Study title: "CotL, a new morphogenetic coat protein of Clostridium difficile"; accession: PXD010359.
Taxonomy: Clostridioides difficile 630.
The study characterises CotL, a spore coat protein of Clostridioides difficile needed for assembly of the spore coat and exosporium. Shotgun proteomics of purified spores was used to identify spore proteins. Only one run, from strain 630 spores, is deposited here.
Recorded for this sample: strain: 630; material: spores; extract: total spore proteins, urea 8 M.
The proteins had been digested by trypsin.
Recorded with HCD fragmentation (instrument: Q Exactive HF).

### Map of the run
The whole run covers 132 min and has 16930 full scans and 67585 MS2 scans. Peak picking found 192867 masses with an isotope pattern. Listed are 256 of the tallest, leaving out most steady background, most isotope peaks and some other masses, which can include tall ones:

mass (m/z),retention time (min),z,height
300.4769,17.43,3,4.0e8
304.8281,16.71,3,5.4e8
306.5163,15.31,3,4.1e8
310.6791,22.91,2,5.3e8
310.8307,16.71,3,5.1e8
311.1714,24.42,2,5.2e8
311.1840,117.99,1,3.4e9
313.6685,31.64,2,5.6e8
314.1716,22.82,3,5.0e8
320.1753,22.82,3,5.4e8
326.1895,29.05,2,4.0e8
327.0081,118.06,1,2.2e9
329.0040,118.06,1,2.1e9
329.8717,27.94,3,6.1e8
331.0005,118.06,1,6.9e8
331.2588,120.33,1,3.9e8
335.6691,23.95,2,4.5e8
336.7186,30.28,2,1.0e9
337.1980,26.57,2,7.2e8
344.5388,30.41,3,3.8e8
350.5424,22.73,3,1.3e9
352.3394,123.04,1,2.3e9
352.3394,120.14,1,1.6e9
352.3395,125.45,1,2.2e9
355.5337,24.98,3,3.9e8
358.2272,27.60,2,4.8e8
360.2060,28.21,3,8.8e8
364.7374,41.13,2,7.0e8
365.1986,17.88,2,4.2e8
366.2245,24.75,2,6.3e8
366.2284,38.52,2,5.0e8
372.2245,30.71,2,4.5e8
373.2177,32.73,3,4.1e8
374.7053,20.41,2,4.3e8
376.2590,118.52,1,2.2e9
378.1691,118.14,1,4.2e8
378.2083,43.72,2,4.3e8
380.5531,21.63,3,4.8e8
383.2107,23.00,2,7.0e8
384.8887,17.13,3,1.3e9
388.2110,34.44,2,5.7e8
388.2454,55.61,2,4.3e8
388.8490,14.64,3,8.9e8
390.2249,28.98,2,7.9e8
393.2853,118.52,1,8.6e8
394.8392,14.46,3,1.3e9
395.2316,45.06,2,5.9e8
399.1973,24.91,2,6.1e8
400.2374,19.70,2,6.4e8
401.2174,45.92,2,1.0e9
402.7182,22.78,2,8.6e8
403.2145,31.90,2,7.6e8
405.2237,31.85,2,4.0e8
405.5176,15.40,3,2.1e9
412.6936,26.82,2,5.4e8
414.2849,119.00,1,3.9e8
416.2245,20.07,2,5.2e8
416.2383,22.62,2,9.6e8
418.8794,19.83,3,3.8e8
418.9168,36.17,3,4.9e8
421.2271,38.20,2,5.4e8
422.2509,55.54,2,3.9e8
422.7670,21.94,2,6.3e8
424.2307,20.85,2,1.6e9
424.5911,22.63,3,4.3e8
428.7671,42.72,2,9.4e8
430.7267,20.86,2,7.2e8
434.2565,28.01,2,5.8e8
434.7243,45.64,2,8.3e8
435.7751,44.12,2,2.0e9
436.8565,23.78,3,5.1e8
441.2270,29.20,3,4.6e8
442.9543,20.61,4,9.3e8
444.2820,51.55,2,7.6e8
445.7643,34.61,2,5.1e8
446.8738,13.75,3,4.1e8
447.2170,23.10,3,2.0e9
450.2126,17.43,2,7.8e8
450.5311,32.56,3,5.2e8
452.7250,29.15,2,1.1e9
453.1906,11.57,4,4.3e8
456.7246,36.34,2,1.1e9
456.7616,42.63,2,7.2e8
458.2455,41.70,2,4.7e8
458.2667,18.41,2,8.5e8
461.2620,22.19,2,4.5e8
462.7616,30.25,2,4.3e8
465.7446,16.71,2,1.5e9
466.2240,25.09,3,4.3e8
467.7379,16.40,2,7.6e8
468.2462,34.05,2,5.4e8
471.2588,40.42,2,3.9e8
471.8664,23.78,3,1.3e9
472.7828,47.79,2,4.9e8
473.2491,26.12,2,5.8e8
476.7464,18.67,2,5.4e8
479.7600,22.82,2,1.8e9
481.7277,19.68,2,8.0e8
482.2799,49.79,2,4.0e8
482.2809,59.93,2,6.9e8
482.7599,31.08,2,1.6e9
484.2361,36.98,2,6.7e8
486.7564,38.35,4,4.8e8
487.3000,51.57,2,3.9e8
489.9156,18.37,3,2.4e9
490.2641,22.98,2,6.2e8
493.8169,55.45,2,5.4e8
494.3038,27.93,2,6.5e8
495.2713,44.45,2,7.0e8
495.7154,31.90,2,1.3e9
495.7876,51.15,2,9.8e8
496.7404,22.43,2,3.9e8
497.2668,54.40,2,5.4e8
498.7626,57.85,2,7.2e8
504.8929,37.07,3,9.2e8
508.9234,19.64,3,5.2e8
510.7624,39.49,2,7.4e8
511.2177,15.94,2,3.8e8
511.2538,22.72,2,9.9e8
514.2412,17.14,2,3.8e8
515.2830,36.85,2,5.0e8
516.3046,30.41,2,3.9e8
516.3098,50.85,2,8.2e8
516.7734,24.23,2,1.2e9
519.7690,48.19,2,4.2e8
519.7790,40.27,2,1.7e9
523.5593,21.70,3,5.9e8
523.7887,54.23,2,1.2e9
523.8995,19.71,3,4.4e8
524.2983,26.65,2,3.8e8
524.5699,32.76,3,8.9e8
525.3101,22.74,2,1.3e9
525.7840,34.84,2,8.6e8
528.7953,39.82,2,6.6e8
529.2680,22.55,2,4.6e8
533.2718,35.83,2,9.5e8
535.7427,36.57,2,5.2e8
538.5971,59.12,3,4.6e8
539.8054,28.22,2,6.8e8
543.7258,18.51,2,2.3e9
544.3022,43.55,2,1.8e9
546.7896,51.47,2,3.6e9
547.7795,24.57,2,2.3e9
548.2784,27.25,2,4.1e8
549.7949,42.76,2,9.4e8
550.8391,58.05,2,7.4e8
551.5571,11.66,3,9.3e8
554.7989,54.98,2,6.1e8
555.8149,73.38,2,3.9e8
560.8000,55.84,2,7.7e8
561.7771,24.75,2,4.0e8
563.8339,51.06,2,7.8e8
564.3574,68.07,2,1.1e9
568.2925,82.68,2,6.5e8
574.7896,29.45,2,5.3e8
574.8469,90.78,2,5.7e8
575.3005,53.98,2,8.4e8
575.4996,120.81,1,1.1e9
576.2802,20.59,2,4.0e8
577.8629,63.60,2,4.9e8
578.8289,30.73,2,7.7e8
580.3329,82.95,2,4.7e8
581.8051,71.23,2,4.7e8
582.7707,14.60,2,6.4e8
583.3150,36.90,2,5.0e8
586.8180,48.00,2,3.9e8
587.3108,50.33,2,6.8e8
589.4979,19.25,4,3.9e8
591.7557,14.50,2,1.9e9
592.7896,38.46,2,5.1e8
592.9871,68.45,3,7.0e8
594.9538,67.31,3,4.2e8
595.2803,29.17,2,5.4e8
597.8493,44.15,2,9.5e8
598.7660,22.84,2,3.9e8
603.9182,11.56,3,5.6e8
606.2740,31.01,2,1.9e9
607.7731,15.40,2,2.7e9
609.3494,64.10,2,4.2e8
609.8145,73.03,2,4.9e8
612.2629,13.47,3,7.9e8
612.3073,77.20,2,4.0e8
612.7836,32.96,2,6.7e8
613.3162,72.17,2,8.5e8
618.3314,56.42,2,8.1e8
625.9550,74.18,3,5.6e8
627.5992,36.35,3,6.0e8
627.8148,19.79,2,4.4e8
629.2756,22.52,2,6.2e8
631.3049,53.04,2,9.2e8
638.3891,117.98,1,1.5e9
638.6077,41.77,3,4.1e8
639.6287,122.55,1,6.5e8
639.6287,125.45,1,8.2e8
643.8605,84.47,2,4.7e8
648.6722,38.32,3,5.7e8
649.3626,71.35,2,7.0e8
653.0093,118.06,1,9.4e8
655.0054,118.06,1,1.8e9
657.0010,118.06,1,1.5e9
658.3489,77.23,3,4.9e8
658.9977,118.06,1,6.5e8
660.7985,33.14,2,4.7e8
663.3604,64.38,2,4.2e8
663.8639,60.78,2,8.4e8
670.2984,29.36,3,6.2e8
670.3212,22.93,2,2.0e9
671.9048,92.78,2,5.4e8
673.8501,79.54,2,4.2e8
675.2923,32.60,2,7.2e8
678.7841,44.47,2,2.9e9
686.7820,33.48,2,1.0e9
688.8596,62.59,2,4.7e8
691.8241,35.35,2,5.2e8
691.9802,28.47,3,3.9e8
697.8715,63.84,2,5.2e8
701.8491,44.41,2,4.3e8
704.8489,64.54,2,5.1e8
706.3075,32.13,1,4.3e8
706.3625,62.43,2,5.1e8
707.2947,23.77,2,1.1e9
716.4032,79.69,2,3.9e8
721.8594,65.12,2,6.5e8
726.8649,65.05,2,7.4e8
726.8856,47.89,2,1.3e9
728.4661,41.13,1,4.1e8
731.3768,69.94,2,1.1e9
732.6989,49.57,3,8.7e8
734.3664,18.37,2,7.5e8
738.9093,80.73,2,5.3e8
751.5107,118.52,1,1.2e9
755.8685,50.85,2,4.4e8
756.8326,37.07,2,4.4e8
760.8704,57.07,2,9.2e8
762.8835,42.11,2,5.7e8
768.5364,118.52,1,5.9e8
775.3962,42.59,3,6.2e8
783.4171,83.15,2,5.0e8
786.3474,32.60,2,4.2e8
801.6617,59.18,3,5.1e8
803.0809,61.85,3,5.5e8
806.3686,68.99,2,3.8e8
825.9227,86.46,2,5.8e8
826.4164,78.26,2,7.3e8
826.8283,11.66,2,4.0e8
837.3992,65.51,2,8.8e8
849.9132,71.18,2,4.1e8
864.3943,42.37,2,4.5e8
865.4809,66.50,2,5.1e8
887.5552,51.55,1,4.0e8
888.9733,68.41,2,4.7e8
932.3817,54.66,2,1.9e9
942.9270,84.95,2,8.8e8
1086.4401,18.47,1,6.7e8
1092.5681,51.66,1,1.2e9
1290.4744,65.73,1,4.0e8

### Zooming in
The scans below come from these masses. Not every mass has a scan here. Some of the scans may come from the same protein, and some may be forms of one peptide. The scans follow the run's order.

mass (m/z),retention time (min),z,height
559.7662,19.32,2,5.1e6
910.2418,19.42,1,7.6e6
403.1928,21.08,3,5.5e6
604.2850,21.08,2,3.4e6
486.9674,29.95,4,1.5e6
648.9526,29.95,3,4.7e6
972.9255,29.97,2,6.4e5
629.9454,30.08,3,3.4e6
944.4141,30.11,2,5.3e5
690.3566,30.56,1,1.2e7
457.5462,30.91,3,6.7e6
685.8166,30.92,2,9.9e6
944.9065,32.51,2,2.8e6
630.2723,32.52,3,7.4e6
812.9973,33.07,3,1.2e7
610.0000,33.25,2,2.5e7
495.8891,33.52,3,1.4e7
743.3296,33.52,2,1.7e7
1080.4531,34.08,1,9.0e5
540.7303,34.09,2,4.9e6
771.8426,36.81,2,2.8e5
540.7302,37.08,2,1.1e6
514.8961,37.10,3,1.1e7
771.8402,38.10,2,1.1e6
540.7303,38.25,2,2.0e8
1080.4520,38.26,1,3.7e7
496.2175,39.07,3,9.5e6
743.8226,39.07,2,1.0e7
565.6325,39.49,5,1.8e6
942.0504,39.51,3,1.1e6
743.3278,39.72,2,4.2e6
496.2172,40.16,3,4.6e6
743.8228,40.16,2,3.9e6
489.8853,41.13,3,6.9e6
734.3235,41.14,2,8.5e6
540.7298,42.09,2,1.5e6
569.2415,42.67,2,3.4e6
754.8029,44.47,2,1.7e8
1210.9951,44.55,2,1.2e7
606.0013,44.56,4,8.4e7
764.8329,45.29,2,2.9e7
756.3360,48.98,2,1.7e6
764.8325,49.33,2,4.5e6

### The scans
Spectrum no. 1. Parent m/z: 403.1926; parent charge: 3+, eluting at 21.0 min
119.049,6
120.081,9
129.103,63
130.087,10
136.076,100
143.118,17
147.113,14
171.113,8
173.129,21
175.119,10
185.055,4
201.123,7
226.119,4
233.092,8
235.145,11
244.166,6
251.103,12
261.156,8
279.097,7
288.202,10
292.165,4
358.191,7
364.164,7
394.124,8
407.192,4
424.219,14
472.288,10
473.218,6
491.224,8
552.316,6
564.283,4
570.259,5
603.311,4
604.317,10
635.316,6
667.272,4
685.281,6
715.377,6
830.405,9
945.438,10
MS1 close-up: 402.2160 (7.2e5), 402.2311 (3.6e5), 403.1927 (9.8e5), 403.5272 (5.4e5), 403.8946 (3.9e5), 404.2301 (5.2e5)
Explained peaks:
- y1, 147.113
- y2, 261.156
- y3, 424.219
- y4, 552.316
- y5, 715.377
- y5^2+, 358.191
- y6, 830.405
- y7, 945.438
- y7^2+, 473.218
- y1-H2O, 129.103
- y1-NH3, 130.087
- y3-NH3, 407.192
- a2, 235.145
- YD-CO internal, 251.103
- YD internal, 279.097
- YK internal, 292.165
- YDD internal, 394.124
- DYKY internal, 570.259
- Imm-Y, 136.076
Likeliest peptide: VYDDYKYNK
Certainty: 0.99

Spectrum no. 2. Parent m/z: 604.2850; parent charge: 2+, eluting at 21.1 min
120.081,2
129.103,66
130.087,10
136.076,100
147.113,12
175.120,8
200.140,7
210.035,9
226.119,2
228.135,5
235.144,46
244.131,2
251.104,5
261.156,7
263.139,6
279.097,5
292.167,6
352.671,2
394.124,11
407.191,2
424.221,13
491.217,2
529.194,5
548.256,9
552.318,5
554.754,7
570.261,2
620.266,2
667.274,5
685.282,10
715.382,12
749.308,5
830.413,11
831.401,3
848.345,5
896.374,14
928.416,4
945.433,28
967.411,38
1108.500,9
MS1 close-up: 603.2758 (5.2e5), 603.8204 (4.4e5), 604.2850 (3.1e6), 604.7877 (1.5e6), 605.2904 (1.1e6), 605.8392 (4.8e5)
The same neutral mass as scan 1, at another charge and at about the same time. Shared peaks include that scan's y1, y2, y3, y4, y5, y6 and y7.
Explained peaks:
- y1, 147.113
- y2, 261.156
- y3, 424.221
- y4, 552.318
- y5, 715.382
- y6, 830.413
- y7, 945.433
- y8, 1108.500
- y8^2+, 554.754
- b2, 263.139
- y1-H2O, 129.103
- y1-NH3, 130.087
- y2-NH3, 244.131
- y3-NH3, 407.191
- y7-NH3, 928.416
- a2, 235.144
- YD-CO internal, 251.104
- YD internal, 279.097
- YK internal, 292.167
- YDD internal, 394.124
- DYKY internal, 570.261
- Imm-Y, 136.076
Likeliest peptide: VYDDYKYNK
Certainty: 0.99

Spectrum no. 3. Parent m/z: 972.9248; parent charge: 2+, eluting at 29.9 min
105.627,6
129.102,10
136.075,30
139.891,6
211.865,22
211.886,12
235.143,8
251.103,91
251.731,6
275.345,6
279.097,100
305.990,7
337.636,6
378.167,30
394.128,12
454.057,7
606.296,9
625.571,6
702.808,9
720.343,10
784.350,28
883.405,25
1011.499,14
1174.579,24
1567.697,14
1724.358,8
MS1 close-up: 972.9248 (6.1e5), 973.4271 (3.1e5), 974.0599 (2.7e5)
Explained peaks:
- y4, 606.296
- y5, 720.343
- y6, 883.405
- y7, 1011.499
- y8, 1174.579
- y10^2+, 702.808
- y11, 1567.697
- y11^2+, 784.350
- b2, 279.097
- b3, 378.167
- y1-H2O, 129.102
- a2, 251.103
- Imm-Y, 136.075
Likeliest peptide: DYVYDDYKYNK[Carbamidomethyl]C[Carbamidomethyl]NK
Certainty: 0.70
Lower-ranked matches: another sequence or form (0.30)

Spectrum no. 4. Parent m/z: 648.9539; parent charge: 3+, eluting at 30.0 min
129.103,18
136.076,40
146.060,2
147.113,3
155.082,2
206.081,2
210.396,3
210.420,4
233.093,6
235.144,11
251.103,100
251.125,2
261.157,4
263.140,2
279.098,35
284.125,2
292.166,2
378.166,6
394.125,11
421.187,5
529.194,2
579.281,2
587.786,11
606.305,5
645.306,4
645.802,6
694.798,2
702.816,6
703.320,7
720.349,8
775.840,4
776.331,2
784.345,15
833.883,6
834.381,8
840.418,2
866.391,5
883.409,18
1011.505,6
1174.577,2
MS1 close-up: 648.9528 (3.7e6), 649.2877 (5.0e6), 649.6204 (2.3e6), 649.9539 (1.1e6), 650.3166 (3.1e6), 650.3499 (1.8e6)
Explained peaks:
- y1, 147.113
- y2, 261.157
- y3, 421.187
- y4, 606.305
- y5, 720.349
- y6, 883.409
- y7, 1011.505
- y8, 1174.577
- y8^2+, 587.786
- y9^2+, 645.306
- y10^2+, 702.816
- y11^2+, 784.345
- y12^2+, 833.883
- b2, 279.098
- b3, 378.166
- y1-H2O, 129.103
- y5-NH3, 703.320
- y6-NH3, 866.391
- y8-NH3^2+, 579.281
- y11-NH3^2+, 775.840
- a2, 251.103
- YV-CO internal, 235.144
- YV internal, 263.140
- YK internal, 292.166
- YDD internal, 394.125
- Imm-Y, 136.076
- y9^2+ 13C, 645.802
- y12^2+ 13C, 834.381
Likeliest peptide: DYVYDDYKYNK[Carbamidomethyl]C[Carbamidomethyl]NK
Certainty: 0.90

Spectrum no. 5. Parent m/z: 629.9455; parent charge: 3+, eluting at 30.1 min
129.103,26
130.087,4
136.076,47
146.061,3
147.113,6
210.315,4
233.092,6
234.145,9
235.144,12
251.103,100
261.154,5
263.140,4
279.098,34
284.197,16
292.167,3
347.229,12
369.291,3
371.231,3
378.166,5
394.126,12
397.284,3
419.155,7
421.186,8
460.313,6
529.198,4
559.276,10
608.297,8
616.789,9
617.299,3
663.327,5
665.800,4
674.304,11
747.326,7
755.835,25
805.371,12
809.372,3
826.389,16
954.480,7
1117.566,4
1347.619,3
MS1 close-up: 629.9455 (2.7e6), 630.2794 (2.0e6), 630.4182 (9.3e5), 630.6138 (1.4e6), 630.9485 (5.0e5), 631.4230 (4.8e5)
Against scan 4, this peptide measures about 57.03 Da lighter. The peaks in common include that scan's b2, b3, y1, y2 and y3. Moved by the same mass, divided by the ion's charge: scan 4's y5 to 663.327, y6 to 826.389, y7 to 954.480, y8^2+ to 559.276, y9^2+ to 616.789.
Explained peaks:
- y1, 147.113
- y2, 261.154
- y3, 421.186
- y5, 663.327
- y6, 826.389
- y7, 954.480
- y8^2+, 559.276
- y9^2+, 616.789
- y10^2+, 674.304
- y11^2+, 755.835
- y12^2+, 805.371
- b2, 279.098
- b3, 378.166
- y1-H2O, 129.103
- y1-NH3, 130.087
- y11-NH3^2+, 747.326
- a2, 251.103
- YV-CO internal, 235.144
- YV internal, 263.140
- YK internal, 292.167
- YDD internal, 394.126
- Imm-Y, 136.076
Likeliest peptide: DYVYDDYKYNKC[Carbamidomethyl]NK
Certainty: 0.99

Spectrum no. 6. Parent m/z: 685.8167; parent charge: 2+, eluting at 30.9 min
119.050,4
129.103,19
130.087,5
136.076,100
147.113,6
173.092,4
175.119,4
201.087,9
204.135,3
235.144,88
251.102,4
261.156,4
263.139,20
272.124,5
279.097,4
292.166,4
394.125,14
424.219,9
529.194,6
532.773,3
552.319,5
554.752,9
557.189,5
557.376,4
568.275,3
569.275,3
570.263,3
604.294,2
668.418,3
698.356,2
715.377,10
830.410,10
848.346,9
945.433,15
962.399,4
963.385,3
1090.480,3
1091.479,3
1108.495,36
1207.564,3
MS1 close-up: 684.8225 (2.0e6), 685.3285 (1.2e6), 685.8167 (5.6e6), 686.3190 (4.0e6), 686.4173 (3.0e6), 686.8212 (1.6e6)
Compared with scan 1, this peptide measures about 163.06 Da heavier. Shared peaks include that scan's y1, y2, y3, y4, y5, y6 and y7. Shifted by that mass, divided by the ion's charge: scan 1's y7^2+ to 554.752 (y8^2+ here).
Explained peaks:
- y1, 147.113
- y2, 261.156
- y3, 424.219
- y4, 552.319
- y5, 715.377
- y6, 830.410
- y7, 945.433
- y8, 1108.495
- y8^2+, 554.752
- y9, 1207.564
- b2, 263.139
- y1-H2O, 129.103
- y1-NH3, 130.087
- y5-NH3, 698.356
- y8-H2O, 1090.480
- y8-NH3, 1091.479
- a2, 235.144
- YD-CO internal, 251.102
- YD internal, 279.097
- YK internal, 292.166
- YDD internal, 394.125
- YDDY internal, 557.189
- YKYN internal, 569.275
- Imm-Y, 136.076
Likeliest peptide: YVYDDYKYNK
Certainty: 0.99

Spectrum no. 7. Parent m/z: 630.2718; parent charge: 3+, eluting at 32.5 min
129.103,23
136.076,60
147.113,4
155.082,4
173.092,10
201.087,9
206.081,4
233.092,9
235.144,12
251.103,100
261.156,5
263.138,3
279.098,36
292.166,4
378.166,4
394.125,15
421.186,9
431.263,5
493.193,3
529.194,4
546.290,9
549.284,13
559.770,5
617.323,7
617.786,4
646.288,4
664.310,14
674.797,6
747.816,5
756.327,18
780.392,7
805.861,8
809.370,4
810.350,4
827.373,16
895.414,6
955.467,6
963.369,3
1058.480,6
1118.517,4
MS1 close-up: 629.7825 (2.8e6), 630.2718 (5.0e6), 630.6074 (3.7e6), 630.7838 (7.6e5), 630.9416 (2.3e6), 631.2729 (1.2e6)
Compared with scan 5, this peptide measures about 0.98 Da heavier. Shared peaks include scan 5's b2, b3, y1, y2 and y3. Shifted by that mass, divided by the ion's charge: that scan's y5 to 664.310, y6 to 827.373, y7 to 955.467, y8^2+ to 559.770, y10^2+ to 674.797.
Explained peaks:
- y1, 147.113
- y2, 261.156
- y3, 421.186
- y4, 549.284
- y5, 664.310
- y6, 827.373
- y7, 955.467
- y8^2+, 559.770
- y10^2+, 674.797
- y11^2+, 756.327
- y12^2+, 805.861
- b2, 279.098
- b3, 378.166
- y1-H2O, 129.103
- y6-NH3, 810.350
- y11-NH3^2+, 747.816
- a2, 251.103
- YV-CO internal, 235.144
- YV internal, 263.138
- YK internal, 292.166
- YDD internal, 394.125
- VYDD internal, 493.193
- Imm-Y, 136.076
Likeliest peptide: DYVYDDYKYN[Deamidated]KC[Carbamidomethyl]NK
Certainty: 0.99

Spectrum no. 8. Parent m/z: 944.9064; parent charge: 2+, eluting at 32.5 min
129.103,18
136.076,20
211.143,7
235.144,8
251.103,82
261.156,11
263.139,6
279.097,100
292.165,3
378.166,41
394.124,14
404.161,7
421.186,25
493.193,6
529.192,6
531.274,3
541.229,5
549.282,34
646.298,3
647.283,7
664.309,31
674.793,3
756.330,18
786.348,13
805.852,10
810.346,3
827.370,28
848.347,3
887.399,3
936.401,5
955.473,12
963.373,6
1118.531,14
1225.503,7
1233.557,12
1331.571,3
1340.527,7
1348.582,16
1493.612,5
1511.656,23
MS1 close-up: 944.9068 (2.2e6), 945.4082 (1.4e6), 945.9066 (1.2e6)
Same neutral mass as scan 7, in a different charge state and at about the same time. The peaks in common include scan 7's y3, y4, y5, y6, y7, y10^2+, y11^2+ and y12^2+.
Explained peaks:
- y2, 261.156
- y3, 421.186
- y4, 549.282
- y5, 664.309
- y6, 827.370
- y7, 955.473
- y8, 1118.531
- y9, 1233.557
- y10, 1348.582
- y10^2+, 674.793
- y11, 1511.656
- y11^2+, 756.330
- y12^2+, 805.852
- y13^2+, 887.399
- b2, 279.097
- b3, 378.166
- b4, 541.229
- b9, 1225.503
- b10, 1340.527
- y1-H2O, 129.103
- y3-NH3, 404.161
- y4-H2O, 531.274
- y5-NH3, 647.283
- y6-NH3, 810.346
- y10-NH3, 1331.571
- a2, 251.103
- parent-NH3^2+, 936.401
- YV-CO internal, 235.144
- YV internal, 263.139
- YK internal, 292.165
- YDD internal, 394.124
- VYDD internal, 493.193
- Imm-Y, 136.076
Likeliest peptide: DYVYDDYKYN[Deamidated]KC[Carbamidomethyl]NK
Certainty: 0.99

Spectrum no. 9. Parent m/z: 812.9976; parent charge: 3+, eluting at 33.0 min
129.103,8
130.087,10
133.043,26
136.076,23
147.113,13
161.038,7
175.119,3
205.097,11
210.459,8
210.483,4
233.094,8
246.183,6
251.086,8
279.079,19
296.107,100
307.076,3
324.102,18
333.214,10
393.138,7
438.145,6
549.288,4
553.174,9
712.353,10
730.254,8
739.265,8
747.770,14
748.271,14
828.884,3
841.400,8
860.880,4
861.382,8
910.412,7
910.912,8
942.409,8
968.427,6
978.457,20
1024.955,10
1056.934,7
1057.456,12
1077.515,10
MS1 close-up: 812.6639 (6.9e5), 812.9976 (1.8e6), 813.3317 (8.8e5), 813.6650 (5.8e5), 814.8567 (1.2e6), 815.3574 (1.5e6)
Explained peaks:
- y1, 147.113
- y2, 246.183
- y3, 333.214
- y5, 549.288
- y6, 712.353
- y7, 841.400
- y8, 978.457
- y9, 1077.515
- y14^2+, 860.880
- y15^2+, 942.409
- b2, 324.102
- b3, 438.145
- b4, 553.174
- y1-H2O, 129.103
- y1-NH3, 130.087
- y14-CH4SO^2+, 828.884
- y15-CH4SO^2+, 910.412
- a1, 133.043
- a2, 296.107
- Imm-Y, 136.076
- y14^2+ 13C, 861.382
- y15-CH4SO^2+ 13C, 910.912
Likeliest peptide: C[Carbamidomethyl]YNDYEEM[Oxidation]THVHEYSESVK picked at isotope +1
Certainty: 0.99

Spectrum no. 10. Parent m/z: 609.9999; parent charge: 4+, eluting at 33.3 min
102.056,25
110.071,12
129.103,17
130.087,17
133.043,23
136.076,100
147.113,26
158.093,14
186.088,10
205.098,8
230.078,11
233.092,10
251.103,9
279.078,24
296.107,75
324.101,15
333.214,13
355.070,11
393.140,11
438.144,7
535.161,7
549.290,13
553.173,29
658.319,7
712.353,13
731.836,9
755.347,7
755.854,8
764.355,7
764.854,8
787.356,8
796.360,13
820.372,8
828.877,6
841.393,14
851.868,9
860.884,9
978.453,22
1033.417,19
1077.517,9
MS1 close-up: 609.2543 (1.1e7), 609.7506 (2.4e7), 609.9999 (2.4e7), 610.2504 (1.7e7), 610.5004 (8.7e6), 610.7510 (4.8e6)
Explained peaks:
- y1, 147.113
- y3, 333.214
- y5, 549.290
- y6, 712.353
- y7, 841.393
- y8, 978.453
- y9, 1077.517
- y11^2+, 658.319
- y12^2+, 731.836
- y13^2+, 796.360
- y14^2+, 860.884
- b2, 324.101
- b3, 438.144
- b4, 553.173
- y1-H2O, 129.103
- y1-NH3, 130.087
- y13-CH4SO^2+, 764.355
- y13-H2O^2+, 787.356
- y14-CH4SO^2+, 828.877
- y14-H2O^2+, 851.868
- b4-H2O, 535.161
- a1, 133.043
- a2, 296.107
- ND internal, 230.078
- YS-H2O internal, 233.092
- YS internal, 251.103
- YND internal, 393.140
- Imm-E, 102.056
- Imm-H, 110.071
- Imm-Y, 136.076
- y13-CH4SO^2+ 13C, 764.854
Likeliest peptide: C[Carbamidomethyl]YNDYEEM[Oxidation]THVHEYSESVK picked at isotope +1
Certainty: 0.99

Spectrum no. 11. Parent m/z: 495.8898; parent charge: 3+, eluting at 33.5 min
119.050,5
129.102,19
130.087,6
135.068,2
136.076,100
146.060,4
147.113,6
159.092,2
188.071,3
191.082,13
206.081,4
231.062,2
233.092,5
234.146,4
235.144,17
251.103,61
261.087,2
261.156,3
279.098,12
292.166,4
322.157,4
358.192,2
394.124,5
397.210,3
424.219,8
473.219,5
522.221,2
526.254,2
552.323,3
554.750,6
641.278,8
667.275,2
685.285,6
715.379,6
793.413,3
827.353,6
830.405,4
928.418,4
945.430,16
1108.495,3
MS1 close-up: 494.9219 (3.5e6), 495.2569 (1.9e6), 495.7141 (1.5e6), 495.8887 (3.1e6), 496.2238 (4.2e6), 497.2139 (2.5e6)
Against scan 6, this peptide measures about 115.03 Da heavier. Shared peaks include scan 6's y1, y2, y3, y5, y6, y7, y8 and y8^2+.
Explained peaks:
- y1, 147.113
- y2, 261.156
- y3, 424.219
- y5, 715.379
- y5^2+, 358.192
- y6, 830.405
- y7, 945.430
- y7^2+, 473.219
- y8, 1108.495
- y8^2+, 554.750
- b2, 279.098
- y1-H2O, 129.102
- y1-NH3, 130.087
- b2-H2O, 261.087
- a2, 251.103
- DD internal, 231.062
- YK internal, 292.166
- YDD internal, 394.124
- DDYK internal, 522.221
- Imm-Y, 136.076
Likeliest peptide: DYVYDDYKYNK
Certainty: 0.99
Likely interfering peptide: YWDEYSK, charge 2, m/z 495.71; its peaks: y2 234.146, y3 397.210, y4 526.254, y5 641.278, y6 827.353

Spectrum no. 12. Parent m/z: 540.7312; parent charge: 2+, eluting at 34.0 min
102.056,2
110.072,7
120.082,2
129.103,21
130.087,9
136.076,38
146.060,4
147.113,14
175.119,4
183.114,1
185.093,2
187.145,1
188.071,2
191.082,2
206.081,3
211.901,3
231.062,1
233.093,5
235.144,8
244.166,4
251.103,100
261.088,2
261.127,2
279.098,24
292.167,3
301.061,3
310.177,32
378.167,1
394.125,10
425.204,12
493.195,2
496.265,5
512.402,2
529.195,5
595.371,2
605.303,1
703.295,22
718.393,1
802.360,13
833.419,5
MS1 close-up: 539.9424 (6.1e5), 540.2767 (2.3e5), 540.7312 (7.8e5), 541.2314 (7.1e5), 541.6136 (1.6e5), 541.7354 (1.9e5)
Relative to scan 11, this peptide measures about 405.20 Da lighter. Shared peaks include scan 11's b2 and y1. Moved by the same mass: that scan's y5 to 310.177 (y2 here), y6 to 425.204 (y3 here), y8 to 703.295 (y5 here).
Explained peaks:
- y1, 147.113
- y2, 310.177
- y3, 425.204
- y5, 703.295
- y6, 802.360
- b2, 279.098
- b3, 378.167
- y1-H2O, 129.103
- y1-NH3, 130.087
- y2-H2O, 292.167
- b2-H2O, 261.088
- a2, 251.103
- DD internal, 231.062
- YDD internal, 394.125
- VYDD internal, 493.195
- Imm-Y, 136.076
Likeliest peptide: DYVYDDYK
Certainty: 0.85
Lower-ranked matches: another sequence or form (0.15)

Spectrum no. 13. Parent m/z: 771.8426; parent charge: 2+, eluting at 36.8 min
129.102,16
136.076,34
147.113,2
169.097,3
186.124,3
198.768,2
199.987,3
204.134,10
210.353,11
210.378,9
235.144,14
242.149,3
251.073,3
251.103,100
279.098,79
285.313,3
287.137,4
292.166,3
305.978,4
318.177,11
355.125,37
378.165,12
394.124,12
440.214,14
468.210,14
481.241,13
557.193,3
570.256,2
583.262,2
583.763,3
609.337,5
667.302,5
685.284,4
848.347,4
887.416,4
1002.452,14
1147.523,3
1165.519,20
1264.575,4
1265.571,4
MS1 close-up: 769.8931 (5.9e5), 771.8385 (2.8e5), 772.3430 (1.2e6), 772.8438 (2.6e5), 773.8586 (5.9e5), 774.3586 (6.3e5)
Explained peaks: no ion series assigned
Likeliest peptide: none found

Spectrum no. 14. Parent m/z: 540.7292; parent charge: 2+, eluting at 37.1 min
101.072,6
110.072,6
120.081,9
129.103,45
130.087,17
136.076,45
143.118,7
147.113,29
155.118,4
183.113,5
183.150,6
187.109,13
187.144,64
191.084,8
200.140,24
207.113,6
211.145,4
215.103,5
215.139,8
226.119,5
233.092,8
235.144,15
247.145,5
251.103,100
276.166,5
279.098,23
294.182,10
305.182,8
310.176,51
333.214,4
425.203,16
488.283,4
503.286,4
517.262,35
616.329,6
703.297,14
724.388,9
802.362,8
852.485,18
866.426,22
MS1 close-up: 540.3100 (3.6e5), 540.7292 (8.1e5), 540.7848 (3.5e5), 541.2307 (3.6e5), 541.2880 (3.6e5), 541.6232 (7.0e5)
Same precursor as scan 12, but 3 min later. The peaks in common include scan 12's b2, y1, y2, y3, y5 and y6.
Explained peaks:
- y1, 147.113
- y2, 310.176
- y3, 425.203
- y5, 703.297
- y6, 802.362
- b2, 279.098
- y1-H2O, 129.103
- y1-NH3, 130.087
- a2, 251.103
- Imm-Y, 136.076
Likeliest peptide: DYVYDDYK
Certainty: 0.85
Lower-ranked matches: another sequence or form (0.15)

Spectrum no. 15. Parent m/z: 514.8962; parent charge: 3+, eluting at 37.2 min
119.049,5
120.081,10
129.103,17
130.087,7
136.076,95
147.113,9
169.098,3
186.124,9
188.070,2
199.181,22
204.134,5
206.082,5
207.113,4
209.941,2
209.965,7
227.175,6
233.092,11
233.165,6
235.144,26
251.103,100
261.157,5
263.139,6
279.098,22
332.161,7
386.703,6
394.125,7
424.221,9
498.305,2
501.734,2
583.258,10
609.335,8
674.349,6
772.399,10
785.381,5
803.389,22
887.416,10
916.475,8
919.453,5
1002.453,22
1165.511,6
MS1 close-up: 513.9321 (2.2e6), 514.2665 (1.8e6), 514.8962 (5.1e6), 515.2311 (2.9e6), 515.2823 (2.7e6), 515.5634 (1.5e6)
Against scan 11, this peptide measures about 57.02 Da heavier. Recurring here: scan 11's b2, y1, y2 and y3. Moved by the same mass, divided by the ion's charge: scan 11's y5 to 772.399, y5^2+ to 386.703, y6 to 887.416, y7 to 1002.453, y7^2+ to 501.734.
Explained peaks:
- y1, 147.113
- y2, 261.157
- y3, 424.221
- y4, 609.335
- y5, 772.399
- y5^2+, 386.703
- y6, 887.416
- y7, 1002.453
- y7^2+, 501.734
- y8, 1165.511
- y8^2+, 583.258
- b2, 279.098
- y1-H2O, 129.103
- y1-NH3, 130.087
- a2, 251.103
- YV-CO internal, 235.144
- YV internal, 263.139
- YDD internal, 394.125
- Imm-Y, 136.076
Likeliest peptide: DYVYDDYK[Carbamidomethyl]YNK
Certainty: 0.90

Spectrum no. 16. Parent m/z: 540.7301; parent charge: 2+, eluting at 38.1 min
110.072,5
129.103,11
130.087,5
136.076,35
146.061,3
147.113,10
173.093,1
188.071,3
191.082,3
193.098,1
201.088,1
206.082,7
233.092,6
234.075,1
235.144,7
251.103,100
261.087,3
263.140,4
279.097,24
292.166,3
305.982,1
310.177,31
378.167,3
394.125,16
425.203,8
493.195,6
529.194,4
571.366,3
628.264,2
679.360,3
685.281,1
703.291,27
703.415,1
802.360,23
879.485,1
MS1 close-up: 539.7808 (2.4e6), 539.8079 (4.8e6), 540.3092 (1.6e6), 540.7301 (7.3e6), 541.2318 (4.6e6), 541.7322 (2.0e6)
Same precursor as scan 14. Recurring here: that scan's b2, y1, y2, y3, y5 and y6.
Explained peaks:
- y1, 147.113
- y2, 310.177
- y3, 425.203
- y5, 703.291
- y6, 802.360
- b2, 279.097
- b3, 378.167
- y1-H2O, 129.103
- y1-NH3, 130.087
- y2-H2O, 292.166
- y5-H2O, 685.281
- b2-H2O, 261.087
- a2, 251.103
- YV-CO internal, 235.144
- YV internal, 263.140
- YDD internal, 394.125
- VYDD internal, 493.195
- Imm-Y, 136.076
Likeliest peptide: DYVYDDYK
Certainty: 0.85
Lower-ranked matches: another sequence or form (0.15)

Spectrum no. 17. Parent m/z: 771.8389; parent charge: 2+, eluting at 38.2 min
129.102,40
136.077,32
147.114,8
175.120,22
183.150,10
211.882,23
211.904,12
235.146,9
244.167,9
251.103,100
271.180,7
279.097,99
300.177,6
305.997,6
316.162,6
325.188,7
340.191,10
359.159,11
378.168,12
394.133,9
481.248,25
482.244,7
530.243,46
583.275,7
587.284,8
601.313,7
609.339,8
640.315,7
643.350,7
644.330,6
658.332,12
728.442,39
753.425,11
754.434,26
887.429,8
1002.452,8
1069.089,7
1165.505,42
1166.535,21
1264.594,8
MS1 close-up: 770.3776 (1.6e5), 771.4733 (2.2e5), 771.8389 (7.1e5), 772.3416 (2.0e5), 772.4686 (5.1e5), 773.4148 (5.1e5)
Explained peaks:
- y1, 147.114
- y4, 609.339
- y6, 887.429
- y7, 1002.452
- y8, 1165.505
- y9, 1264.594
- b2, 279.097
- b3, 378.168
- y1-H2O, 129.102
- a2, 251.103
- Imm-Y, 136.077
Likeliest peptide: DYVYDDYK[Carbamidomethyl]YNK
Certainty: 0.30
Lower-ranked matches: another sequence or form (0.70)

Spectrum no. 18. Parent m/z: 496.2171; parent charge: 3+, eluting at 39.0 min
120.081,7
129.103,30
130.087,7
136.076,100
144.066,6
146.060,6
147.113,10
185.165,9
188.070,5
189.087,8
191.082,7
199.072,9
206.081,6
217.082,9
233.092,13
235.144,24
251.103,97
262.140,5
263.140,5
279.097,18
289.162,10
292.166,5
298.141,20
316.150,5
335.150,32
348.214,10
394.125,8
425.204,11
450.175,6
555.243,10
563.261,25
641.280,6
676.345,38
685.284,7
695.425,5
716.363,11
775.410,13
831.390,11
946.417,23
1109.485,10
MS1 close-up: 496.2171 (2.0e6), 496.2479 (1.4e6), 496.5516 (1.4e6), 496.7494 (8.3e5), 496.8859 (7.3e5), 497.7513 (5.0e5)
Compared with scan 11, the neutral mass is about 0.98 Da heavier. Recurring here: that scan's b2 and y1. Moved by the same mass: scan 11's y2 to 262.140, y3 to 425.204, y5 to 716.363, y6 to 831.390, y7 to 946.417.
Explained peaks:
- y1, 147.113
- y2, 262.140
- y3, 425.204
- y5, 716.363
- y6, 831.390
- y7, 946.417
- y8, 1109.485
- y8^2+, 555.243
- b2, 279.097
- y1-H2O, 129.103
- y1-NH3, 130.087
- a2, 251.103
- YV-CO internal, 235.144
- YV internal, 263.140
- YK internal, 292.166
- YDD internal, 394.125
- Imm-Y, 136.076
Likeliest peptide: DYVYDDYKYN[Deamidated]K
Certainty: 0.99

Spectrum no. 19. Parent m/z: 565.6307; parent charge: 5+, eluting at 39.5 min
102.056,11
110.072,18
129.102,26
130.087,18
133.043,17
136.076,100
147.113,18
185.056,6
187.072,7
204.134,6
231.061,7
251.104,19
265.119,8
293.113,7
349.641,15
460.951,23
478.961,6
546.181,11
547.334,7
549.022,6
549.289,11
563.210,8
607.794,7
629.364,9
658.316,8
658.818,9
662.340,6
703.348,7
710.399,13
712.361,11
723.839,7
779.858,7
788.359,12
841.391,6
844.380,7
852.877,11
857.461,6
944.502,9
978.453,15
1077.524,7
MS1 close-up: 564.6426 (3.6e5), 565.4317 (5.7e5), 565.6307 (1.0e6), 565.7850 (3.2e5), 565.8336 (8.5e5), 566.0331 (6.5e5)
Explained peaks:
- y1, 147.113
- y5, 549.289
- y7, 841.391
- y8, 978.453
- y9, 1077.524
- y10^2+, 607.794
- y11^2+, 658.316
- y12^2+, 723.839
- y13^2+, 788.359
- y14^2+, 852.877
- b4, 563.210
- y1-H2O, 129.102
- y1-NH3, 130.087
- b4-NH3, 546.181
- a1, 133.043
- N[Deamidated]D internal, 231.061
- YS internal, 251.104
- YE-CO internal, 265.119
- YE internal, 293.113
- Imm-E, 102.056
- Imm-H, 110.072
- Imm-Y, 136.076
- y11^2+ 13C, 658.818
Likeliest peptide: C[Carbamidomethyl]NKC[Carbamidomethyl]YN[Deamidated]DYEEMTHVHEYSESVK picked at isotope +1
Certainty: 0.60
Lower-ranked matches: C[Carbamidomethyl]N[Deamidated]KC[Carbamidomethyl]YNDYEEMTHVHEYSESVK picked at isotope +1 (0.20); C[Carbamidomethyl]NKC[Carbamidomethyl]YNDYEEMTHVHEYSESVK picked at isotope +2 (0.05)
The extra dalton could be deamidation or an isotope peak.

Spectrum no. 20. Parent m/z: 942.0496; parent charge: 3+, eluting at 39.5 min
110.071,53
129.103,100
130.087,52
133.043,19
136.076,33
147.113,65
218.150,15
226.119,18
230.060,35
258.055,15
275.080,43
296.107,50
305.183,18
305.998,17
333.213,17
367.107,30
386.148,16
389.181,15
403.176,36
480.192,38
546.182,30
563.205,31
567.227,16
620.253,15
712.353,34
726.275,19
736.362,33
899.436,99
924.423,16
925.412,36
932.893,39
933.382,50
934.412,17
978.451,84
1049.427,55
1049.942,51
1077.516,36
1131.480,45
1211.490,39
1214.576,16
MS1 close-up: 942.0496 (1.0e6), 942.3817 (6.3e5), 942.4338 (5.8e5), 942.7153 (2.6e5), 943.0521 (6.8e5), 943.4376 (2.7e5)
Explained peaks:
- y1, 147.113
- y3, 333.213
- y6, 712.353
- y8, 978.451
- y9, 1077.516
- y10, 1214.576
- y15^2+, 934.412
- y17^2+, 1049.427
- b2, 275.080
- b3, 403.176
- b4, 563.205
- b5, 726.275
- y1-H2O, 129.103
- y1-NH3, 130.087
- y15-H2O^2+, 925.412
- b2-NH3, 258.055
- b3-NH3, 386.148
- b4-NH3, 546.182
- a1, 133.043
- Imm-H, 110.071
- Imm-Y, 136.076
Likeliest peptide: C[Carbamidomethyl]NKC[Carbamidomethyl]YN[Deamidated]DYEEMTHVHEYSESVK picked at isotope +1
Certainty: 0.85
Lower-ranked matches: C[Carbamidomethyl]NKC[Carbamidomethyl]YNDYEEMTHVHEYSESVK picked at isotope +2 (0.05)
The extra dalton could be deamidation or an isotope peak.

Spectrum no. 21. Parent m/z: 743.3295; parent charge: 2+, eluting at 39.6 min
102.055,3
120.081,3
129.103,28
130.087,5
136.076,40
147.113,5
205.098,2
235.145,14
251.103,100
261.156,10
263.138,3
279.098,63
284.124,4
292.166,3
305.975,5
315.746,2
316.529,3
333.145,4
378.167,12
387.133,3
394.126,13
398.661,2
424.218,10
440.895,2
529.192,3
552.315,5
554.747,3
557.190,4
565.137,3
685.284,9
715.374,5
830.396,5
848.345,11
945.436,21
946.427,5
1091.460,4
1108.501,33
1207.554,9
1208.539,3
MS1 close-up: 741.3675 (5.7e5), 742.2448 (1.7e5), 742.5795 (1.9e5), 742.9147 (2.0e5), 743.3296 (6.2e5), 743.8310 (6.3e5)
Same neutral mass as scan 11, in a different charge state, but 6 min later. Recurring here: that scan's y1, y2, y3, y5, y6, y7, y8 and y8^2+.
Explained peaks:
- y1, 147.113
- y2, 261.156
- y3, 424.218
- y4, 552.315
- y5, 715.374
- y6, 830.396
- y7, 945.436
- y8, 1108.501
- y8^2+, 554.747
- y9, 1207.554
- b2, 279.098
- b3, 378.167
- y1-H2O, 129.103
- y1-NH3, 130.087
- y8-NH3, 1091.460
- a2, 251.103
- YV-CO internal, 235.145
- YV internal, 263.138
- YK internal, 292.166
- YDD internal, 394.126
- YDDY internal, 557.190
- Imm-Y, 136.076
Likeliest peptide: DYVYDDYKYNK
Certainty: 0.99

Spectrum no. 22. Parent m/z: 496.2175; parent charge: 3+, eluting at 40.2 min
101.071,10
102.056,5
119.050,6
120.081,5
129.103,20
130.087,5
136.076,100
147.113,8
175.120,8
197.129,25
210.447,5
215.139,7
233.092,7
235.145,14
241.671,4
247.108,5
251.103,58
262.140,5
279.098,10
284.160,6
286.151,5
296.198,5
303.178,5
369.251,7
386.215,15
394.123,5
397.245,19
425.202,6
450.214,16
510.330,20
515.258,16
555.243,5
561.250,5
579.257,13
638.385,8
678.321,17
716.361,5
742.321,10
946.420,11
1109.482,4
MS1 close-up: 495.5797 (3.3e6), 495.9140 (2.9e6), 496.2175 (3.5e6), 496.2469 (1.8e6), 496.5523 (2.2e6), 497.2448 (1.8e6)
The same precursor as scan 18. The peaks in common include scan 18's b2, y1, y2, y3, y5, y7, y8 and y8^2+.
Explained peaks:
- y1, 147.113
- y2, 262.140
- y3, 425.202
- y5, 716.361
- y7, 946.420
- y8, 1109.482
- y8^2+, 555.243
- b2, 279.098
- y1-H2O, 129.103
- y1-NH3, 130.087
- a2, 251.103
- YDD internal, 394.123
- Imm-Y, 136.076
Likeliest peptide: DYVYDDYKYN[Deamidated]K
Certainty: 0.95

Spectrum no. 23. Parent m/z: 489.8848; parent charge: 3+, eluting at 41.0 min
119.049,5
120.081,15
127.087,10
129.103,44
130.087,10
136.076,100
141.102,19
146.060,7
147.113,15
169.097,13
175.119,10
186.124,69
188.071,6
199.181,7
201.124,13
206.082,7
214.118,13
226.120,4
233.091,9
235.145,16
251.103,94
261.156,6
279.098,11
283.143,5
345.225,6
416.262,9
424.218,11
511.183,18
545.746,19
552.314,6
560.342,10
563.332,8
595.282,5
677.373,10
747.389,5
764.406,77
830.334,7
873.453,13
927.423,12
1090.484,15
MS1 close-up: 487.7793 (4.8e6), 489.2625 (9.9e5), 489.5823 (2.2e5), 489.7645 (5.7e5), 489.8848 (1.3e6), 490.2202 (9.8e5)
Explained peaks:
- y1, 147.113
- y2, 261.156
- y3, 424.218
- y4, 552.314
- y7, 927.423
- y8, 1090.484
- y8^2+, 545.746
- y9^2+, 595.282
- b2, 279.098
- y1-H2O, 129.103
- y1-NH3, 130.087
- a2, 251.103
- Imm-Y, 136.076
Likeliest peptide: DYVYD[Dehydrated]DYKYNK
Certainty: 0.45
Lower-ranked matches: DYVYDD[Dehydrated]YKYNK (0.45)
The doubt is over which residue is modified.

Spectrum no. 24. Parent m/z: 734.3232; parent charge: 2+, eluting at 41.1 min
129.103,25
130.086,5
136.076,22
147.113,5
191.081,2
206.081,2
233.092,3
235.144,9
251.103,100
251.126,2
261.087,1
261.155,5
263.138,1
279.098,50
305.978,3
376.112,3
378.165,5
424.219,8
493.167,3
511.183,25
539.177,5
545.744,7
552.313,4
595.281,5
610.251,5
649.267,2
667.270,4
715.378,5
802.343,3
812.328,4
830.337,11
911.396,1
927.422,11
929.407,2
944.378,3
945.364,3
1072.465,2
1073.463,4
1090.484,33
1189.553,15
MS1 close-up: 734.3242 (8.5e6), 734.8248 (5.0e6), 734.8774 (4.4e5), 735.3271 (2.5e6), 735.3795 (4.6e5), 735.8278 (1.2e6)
Explained peaks:
- y1, 147.113
- y2, 261.155
- y3, 424.219
- y4, 552.313
- y5, 715.378
- y7, 927.422
- y8, 1090.484
- y8^2+, 545.744
- y9, 1189.553
- y9^2+, 595.281
- b2, 279.098
- b3, 378.165
- y1-H2O, 129.103
- y1-NH3, 130.086
- y8-H2O, 1072.465
- y8-NH3, 1073.463
- b2-H2O, 261.087
- a2, 251.103
- YV-CO internal, 235.144
- YV internal, 263.138
- YD[Dehydrated]D internal, 376.112
- YD[Dehydrated]DY internal, 539.177
- Imm-Y, 136.076
Likeliest peptide: DYVYD[Dehydrated]DYKYNK
Certainty: 0.45
Lower-ranked matches: DYVYDD[Dehydrated]YKYNK (0.45)
The doubt is over which residue is modified.

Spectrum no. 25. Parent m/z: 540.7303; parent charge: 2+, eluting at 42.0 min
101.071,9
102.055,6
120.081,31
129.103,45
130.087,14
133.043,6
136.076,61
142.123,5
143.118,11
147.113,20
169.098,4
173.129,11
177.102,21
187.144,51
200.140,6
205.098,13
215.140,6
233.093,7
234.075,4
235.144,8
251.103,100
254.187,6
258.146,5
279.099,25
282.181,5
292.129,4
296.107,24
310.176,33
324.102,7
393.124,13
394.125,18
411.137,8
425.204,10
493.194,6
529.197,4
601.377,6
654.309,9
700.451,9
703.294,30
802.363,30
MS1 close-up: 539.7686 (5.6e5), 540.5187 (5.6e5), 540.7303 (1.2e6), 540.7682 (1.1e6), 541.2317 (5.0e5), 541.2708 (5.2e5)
Same precursor as scan 16, but 4 min later. The peaks in common include scan 16's b2, y1, y2, y3, y5 and y6.
Explained peaks:
- y1, 147.113
- y2, 310.176
- y3, 425.204
- y5, 703.294
- y6, 802.363
- b2, 279.099
- y1-H2O, 129.103
- y1-NH3, 130.087
- a2, 251.103
- YDD internal, 394.125
- VYDD internal, 493.194
- Imm-Y, 136.076
Likeliest peptide: DYVYDDYK
Certainty: 0.90

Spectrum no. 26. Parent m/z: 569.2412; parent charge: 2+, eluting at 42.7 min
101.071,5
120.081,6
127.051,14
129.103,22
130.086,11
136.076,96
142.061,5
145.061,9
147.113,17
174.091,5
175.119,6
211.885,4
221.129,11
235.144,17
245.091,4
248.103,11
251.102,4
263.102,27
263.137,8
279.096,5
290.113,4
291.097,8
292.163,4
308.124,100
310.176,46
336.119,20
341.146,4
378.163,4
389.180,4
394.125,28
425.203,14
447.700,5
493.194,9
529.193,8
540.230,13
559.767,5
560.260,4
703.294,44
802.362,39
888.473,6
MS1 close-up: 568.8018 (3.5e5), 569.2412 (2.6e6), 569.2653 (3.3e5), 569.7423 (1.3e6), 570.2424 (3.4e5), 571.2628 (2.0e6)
Relative to scan 12, the neutral mass is about 57.02 Da heavier. The peaks in common include scan 12's y1, y2, y3, y5 and y6. Moved by the same mass: that scan's b2 to 336.119.
Explained peaks:
- y1, 147.113
- y2, 310.176
- y3, 425.203
- y4, 540.230
- y5, 703.294
- y6, 802.362
- b2, 336.119
- y1-H2O, 129.103
- y1-NH3, 130.086
- y2-H2O, 292.163
- a1, 145.061
- a2, 308.124
- YV-CO internal, 235.144
- YD-CO internal, 251.102
- YV internal, 263.137
- YD internal, 279.096
- VYD internal, 378.163
- YDD internal, 394.125
- VYDD internal, 493.194
- Imm-Y, 136.076
Likeliest peptide: [Carbamidomethyl]-DYVYDDYK
Certainty: 0.65
Lower-ranked matches: D[Carbamidomethyl]YVYDDYK (0.05); another sequence or form (0.30)
The doubt is over which residue is modified.

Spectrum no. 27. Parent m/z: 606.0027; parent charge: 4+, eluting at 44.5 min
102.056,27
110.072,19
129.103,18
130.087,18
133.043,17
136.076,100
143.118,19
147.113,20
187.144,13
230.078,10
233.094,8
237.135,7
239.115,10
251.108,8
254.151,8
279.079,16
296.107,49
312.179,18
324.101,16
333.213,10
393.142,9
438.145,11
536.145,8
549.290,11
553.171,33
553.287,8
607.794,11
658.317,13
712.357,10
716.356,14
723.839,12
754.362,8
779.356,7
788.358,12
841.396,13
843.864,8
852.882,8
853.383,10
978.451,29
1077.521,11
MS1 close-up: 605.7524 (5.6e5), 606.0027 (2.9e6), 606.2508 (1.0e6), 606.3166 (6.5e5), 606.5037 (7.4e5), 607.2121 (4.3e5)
Explained peaks:
- y1, 147.113
- y3, 333.213
- y5, 549.290
- y6, 712.357
- y7, 841.396
- y8, 978.451
- y9, 1077.521
- y10^2+, 607.794
- y11^2+, 658.317
- y12^2+, 723.839
- y13^2+, 788.358
- y14^2+, 852.882
- b2, 324.101
- b3, 438.145
- b4, 553.171
- y1-H2O, 129.103
- y1-NH3, 130.087
- y13-H2O^2+, 779.356
- b4-NH3, 536.145
- a1, 133.043
- a2, 296.107
- ND internal, 230.078
- MT internal, 233.094
- HV internal, 237.135
- TH internal, 239.115
- YND internal, 393.142
- Imm-E, 102.056
- Imm-H, 110.072
- Imm-Y, 136.076
- y14^2+ 13C, 853.383
Likeliest peptide: C[Carbamidomethyl]YNDYEEMTHVHEYSESVK picked at isotope +1
Certainty: 0.99

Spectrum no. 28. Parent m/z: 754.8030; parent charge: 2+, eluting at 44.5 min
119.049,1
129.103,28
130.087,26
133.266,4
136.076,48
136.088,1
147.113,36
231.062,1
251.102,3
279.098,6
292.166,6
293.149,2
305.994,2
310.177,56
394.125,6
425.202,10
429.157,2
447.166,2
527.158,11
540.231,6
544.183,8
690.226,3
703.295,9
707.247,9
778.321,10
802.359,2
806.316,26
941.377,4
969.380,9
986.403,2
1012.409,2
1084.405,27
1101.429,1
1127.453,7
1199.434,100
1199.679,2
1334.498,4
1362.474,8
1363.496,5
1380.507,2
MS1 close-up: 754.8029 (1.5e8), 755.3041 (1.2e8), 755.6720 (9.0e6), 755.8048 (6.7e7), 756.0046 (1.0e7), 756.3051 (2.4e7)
Compared with scan 12, this peptide measures about 428.14 Da heavier. Recurring here: scan 12's y1, y2, y3, y5 and y6. Shifted by that mass: scan 12's b2 to 707.247 (b5 here), b3 to 806.316 (b6 here).
Explained peaks:
- y1, 147.113
- y2, 310.177
- y3, 425.202
- y4, 540.231
- y5, 703.295
- y6, 802.359
- b3, 429.157
- b4, 544.183
- b5, 707.247
- b6, 806.316
- b7, 969.380
- b8, 1084.405
- b9, 1199.434
- y1-H2O, 129.103
- y1-NH3, 130.087
- y2-H2O, 292.166
- y2-NH3, 293.149
- b4-NH3, 527.158
- b5-NH3, 690.226
- a6, 778.321
- DD internal, 231.062
- DY-CO internal, 251.102
- DY internal, 279.098
- YDD internal, 394.125
- Imm-Y, 136.076
Likeliest peptide: C[Pyro-carbamidomethyl]ERDYVYDDYK
Certainty: 0.70
Lower-ranked matches: another sequence or form (0.30)

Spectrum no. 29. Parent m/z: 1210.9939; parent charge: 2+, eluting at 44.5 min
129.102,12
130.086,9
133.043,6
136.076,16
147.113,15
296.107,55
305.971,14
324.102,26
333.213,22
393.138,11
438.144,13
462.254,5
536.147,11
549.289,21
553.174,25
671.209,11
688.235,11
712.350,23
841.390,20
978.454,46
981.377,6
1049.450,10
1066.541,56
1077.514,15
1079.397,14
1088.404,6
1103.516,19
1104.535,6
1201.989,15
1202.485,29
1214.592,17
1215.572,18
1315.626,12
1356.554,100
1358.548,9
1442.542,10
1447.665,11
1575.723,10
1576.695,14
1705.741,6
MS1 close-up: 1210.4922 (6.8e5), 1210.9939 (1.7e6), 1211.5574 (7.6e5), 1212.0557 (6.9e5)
Explained peaks:
- y1, 147.113
- y3, 333.213
- y4, 462.254
- y5, 549.289
- y6, 712.350
- y7, 841.390
- y8, 978.454
- y9, 1077.514
- y10, 1214.592
- y11, 1315.626
- y13, 1575.723
- b2, 324.102
- b3, 438.144
- b4, 553.174
- b11, 1442.542
- y1-H2O, 129.102
- y1-NH3, 130.086
- b4-NH3, 536.147
- b17-NH3^2+, 1079.397
- a1, 133.043
- a2, 296.107
- parent-NH3^2+, 1201.989
- YND internal, 393.138
- Imm-Y, 136.076
- parent-NH3^2+ 13C, 1202.485
Likeliest peptide: C[Carbamidomethyl]YNDYEEMTHVHEYSESVK picked at isotope +1
Certainty: 0.99

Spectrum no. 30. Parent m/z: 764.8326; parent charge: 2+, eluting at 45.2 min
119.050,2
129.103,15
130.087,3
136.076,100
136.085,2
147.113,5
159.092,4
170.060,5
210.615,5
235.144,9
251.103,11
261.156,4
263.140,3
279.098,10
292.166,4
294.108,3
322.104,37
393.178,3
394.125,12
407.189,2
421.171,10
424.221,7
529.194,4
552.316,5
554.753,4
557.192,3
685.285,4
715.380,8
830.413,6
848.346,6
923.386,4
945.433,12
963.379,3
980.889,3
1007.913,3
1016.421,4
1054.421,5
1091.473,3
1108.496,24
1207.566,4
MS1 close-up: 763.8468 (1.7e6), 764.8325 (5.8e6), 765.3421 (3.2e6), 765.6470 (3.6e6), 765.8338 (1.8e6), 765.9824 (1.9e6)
Compared with scan 15, this peptide measures about 14.02 Da lighter. The peaks in common include that scan's y1, y2 and y3.
Explained peaks:
- y1, 147.113
- y2, 261.156
- y3, 424.221
- y4, 552.316
- y5, 715.380
- y6, 830.413
- y7, 945.433
- y8, 1108.496
- y8^2+, 554.753
- y9, 1207.566
- b2, 322.104
- b3, 421.171
- y1-H2O, 129.103
- y1-NH3, 130.087
- y3-NH3, 407.189
- y8-NH3, 1091.473
- a2, 294.108
- a3, 393.178
- YV-CO internal, 235.144
- YD-CO internal, 251.103
- YV internal, 263.140
- YD internal, 279.098
- YK internal, 292.166
- YDD internal, 394.125
- YDDY internal, 557.192
- Imm-Y, 136.076
Likeliest peptide: [Carbamyl]-DYVYDDYKYNK
Certainty: 0.85
Lower-ranked matches: another sequence or form (0.15)

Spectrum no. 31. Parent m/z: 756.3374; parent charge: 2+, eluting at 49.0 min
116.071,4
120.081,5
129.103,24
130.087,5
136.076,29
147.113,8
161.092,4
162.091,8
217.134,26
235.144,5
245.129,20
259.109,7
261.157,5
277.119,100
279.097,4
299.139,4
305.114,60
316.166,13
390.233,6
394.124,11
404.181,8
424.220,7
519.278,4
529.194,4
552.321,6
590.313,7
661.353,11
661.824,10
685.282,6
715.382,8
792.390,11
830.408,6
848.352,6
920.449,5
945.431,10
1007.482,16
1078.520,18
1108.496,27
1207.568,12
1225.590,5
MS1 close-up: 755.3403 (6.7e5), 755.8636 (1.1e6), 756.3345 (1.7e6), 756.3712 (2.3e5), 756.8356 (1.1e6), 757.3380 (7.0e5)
Explained peaks:
- y1, 147.113
- y2, 261.157
- b2, 279.097
- b3, 394.124
- b5, 685.282
- b6, 848.352
- y1-H2O, 129.103
- y1-NH3, 130.087
- Imm-Y, 136.076
Likeliest peptide: YDDYKYNKC[Carbamidomethyl]NK picked at isotope +1
Certainty: 0.85
Lower-ranked matches: another sequence or form (0.15)

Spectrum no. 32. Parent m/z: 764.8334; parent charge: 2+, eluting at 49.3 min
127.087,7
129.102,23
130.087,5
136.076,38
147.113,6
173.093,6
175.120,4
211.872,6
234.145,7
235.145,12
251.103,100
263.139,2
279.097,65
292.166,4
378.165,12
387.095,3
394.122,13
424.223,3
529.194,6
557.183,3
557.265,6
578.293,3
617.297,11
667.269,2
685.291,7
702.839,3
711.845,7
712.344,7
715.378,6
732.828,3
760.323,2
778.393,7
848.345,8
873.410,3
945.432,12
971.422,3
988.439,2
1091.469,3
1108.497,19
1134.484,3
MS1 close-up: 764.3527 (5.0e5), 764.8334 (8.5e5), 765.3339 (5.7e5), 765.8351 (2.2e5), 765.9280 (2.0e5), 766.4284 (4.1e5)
Compared with scan 15, the neutral mass is about 14.01 Da lighter. Shared peaks include scan 15's b2, y1 and y3. Moved by the same mass: scan 15's y6 to 873.410, y7 to 988.439.
Explained peaks:
- y1, 147.113
- y3, 424.223
- y6, 873.410
- y7, 988.439
- b2, 279.097
- b3, 378.165
- y1-H2O, 129.102
- y1-NH3, 130.087
- y4-NH3, 578.293
- y7-NH3, 971.422
- y8-NH3, 1134.484
- a2, 251.103
- YV-CO internal, 235.145
- YV internal, 263.139
- YDD internal, 394.122
- Imm-Y, 136.076
Likeliest peptide: DYVYDDYK[Carbamyl]YNK
Certainty: 0.50
Lower-ranked matches: [Carbamyl]-DYVYDDYKYNK (0.20); another sequence or form (0.30)
The doubt is over which residue is modified.

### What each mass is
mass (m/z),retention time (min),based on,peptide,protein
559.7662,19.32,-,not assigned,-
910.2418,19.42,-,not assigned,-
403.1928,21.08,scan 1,VYDDYKYNK,YmaF family (A0A031WGR9)
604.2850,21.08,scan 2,VYDDYKYNK,YmaF family (A0A031WGR9)
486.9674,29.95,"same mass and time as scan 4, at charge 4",DYVYDDYKYNK[Carbamidomethyl]C[Carbamidomethyl]NK,YmaF family (A0A031WGR9)
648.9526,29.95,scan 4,DYVYDDYKYNK[Carbamidomethyl]C[Carbamidomethyl]NK,YmaF family (A0A031WGR9)
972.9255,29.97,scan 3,DYVYDDYKYNK[Carbamidomethyl]C[Carbamidomethyl]NK (uncertain),"YmaF family (A0A031WGR9), if the peptide is right"
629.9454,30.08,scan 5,DYVYDDYKYNKC[Carbamidomethyl]NK,YmaF family (A0A031WGR9)
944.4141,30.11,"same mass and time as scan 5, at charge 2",DYVYDDYKYNKC[Carbamidomethyl]NK,YmaF family (A0A031WGR9)
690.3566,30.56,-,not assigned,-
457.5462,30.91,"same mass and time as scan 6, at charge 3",YVYDDYKYNK,YmaF family (A0A031WGR9)
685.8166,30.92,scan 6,YVYDDYKYNK,YmaF family (A0A031WGR9)
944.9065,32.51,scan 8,DYVYDDYKYN[Deamidated]KC[Carbamidomethyl]NK,YmaF family (A0A031WGR9)
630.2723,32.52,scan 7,DYVYDDYKYN[Deamidated]KC[Carbamidomethyl]NK,YmaF family (A0A031WGR9)
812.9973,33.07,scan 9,C[Carbamidomethyl]YNDYEEM[Oxidation]THVHEYSESVK picked at isotope +1,YmaF family (A0A031WGR9)
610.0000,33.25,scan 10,C[Carbamidomethyl]YNDYEEM[Oxidation]THVHEYSESVK picked at isotope +1,YmaF family (A0A031WGR9)
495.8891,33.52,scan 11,DYVYDDYKYNK,YmaF family (A0A031WGR9)
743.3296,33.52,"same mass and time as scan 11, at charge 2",DYVYDDYKYNK,YmaF family (A0A031WGR9)
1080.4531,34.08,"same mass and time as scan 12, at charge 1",DYVYDDYK,YmaF family (A0A031WGR9)
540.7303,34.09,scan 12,DYVYDDYK,YmaF family (A0A031WGR9)
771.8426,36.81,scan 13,not assigned,-
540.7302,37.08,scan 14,DYVYDDYK,YmaF family (A0A031WGR9)
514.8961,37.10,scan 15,DYVYDDYK[Carbamidomethyl]YNK,YmaF family (A0A031WGR9)
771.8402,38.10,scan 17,DYVYDDYK[Carbamidomethyl]YNK (only a guess),"YmaF family (A0A031WGR9), if the peptide is right"
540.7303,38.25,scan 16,DYVYDDYK,YmaF family (A0A031WGR9)
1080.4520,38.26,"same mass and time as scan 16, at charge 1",DYVYDDYK,YmaF family (A0A031WGR9)
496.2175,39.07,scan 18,DYVYDDYKYN[Deamidated]K,YmaF family (A0A031WGR9)
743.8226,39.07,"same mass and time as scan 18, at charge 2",DYVYDDYKYN[Deamidated]K,YmaF family (A0A031WGR9)
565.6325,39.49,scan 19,C[Carbamidomethyl]NKC[Carbamidomethyl]YN[Deamidated]DYEEMTHVHEYSESVK picked at isotope +1 (uncertain),YmaF family (A0A031WGR9)
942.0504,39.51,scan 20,C[Carbamidomethyl]NKC[Carbamidomethyl]YN[Deamidated]DYEEMTHVHEYSESVK picked at isotope +1,YmaF family (A0A031WGR9)
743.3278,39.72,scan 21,DYVYDDYKYNK,YmaF family (A0A031WGR9)
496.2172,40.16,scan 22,DYVYDDYKYN[Deamidated]K,YmaF family (A0A031WGR9)
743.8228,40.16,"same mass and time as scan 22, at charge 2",DYVYDDYKYN[Deamidated]K,YmaF family (A0A031WGR9)
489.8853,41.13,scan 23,DYVYD[Dehydrated]DYKYNK (site uncertain),YmaF family (A0A031WGR9)
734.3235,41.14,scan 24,DYVYD[Dehydrated]DYKYNK (site uncertain),YmaF family (A0A031WGR9)
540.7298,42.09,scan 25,DYVYDDYK,YmaF family (A0A031WGR9)
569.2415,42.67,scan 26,[Carbamidomethyl]-DYVYDDYK (uncertain),"YmaF family (A0A031WGR9), if the peptide is right"
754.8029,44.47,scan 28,C[Pyro-carbamidomethyl]ERDYVYDDYK (uncertain),"YmaF family (A0A031WGR9), if the peptide is right"
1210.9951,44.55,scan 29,C[Carbamidomethyl]YNDYEEMTHVHEYSESVK picked at isotope +1,YmaF family (A0A031WGR9)
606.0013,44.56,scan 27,C[Carbamidomethyl]YNDYEEMTHVHEYSESVK picked at isotope +1,YmaF family (A0A031WGR9)
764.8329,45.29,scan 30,[Carbamyl]-DYVYDDYKYNK,YmaF family (A0A031WGR9)
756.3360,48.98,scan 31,YDDYKYNKC[Carbamidomethyl]NK picked at isotope +1,YmaF family (A0A031WGR9)
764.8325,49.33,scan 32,DYVYDDYK[Carbamyl]YNK (uncertain),"YmaF family (A0A031WGR9), if the peptide is right"

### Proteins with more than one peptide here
- Scans 1, 2, 4, 5, 6, 7, 8, 9, 10, 11, 12, 14, 15, 16, 18, 19, 20, 21, 22, 23, 24, 25, 27, 29, 30 and 31: 8 peptides of YmaF family (BN1095_1300077, A0A031WGR9). These scans cover residues 11-43 of its 134 residues. Scans 3, 17, 26, 28 and 32 may belong here too.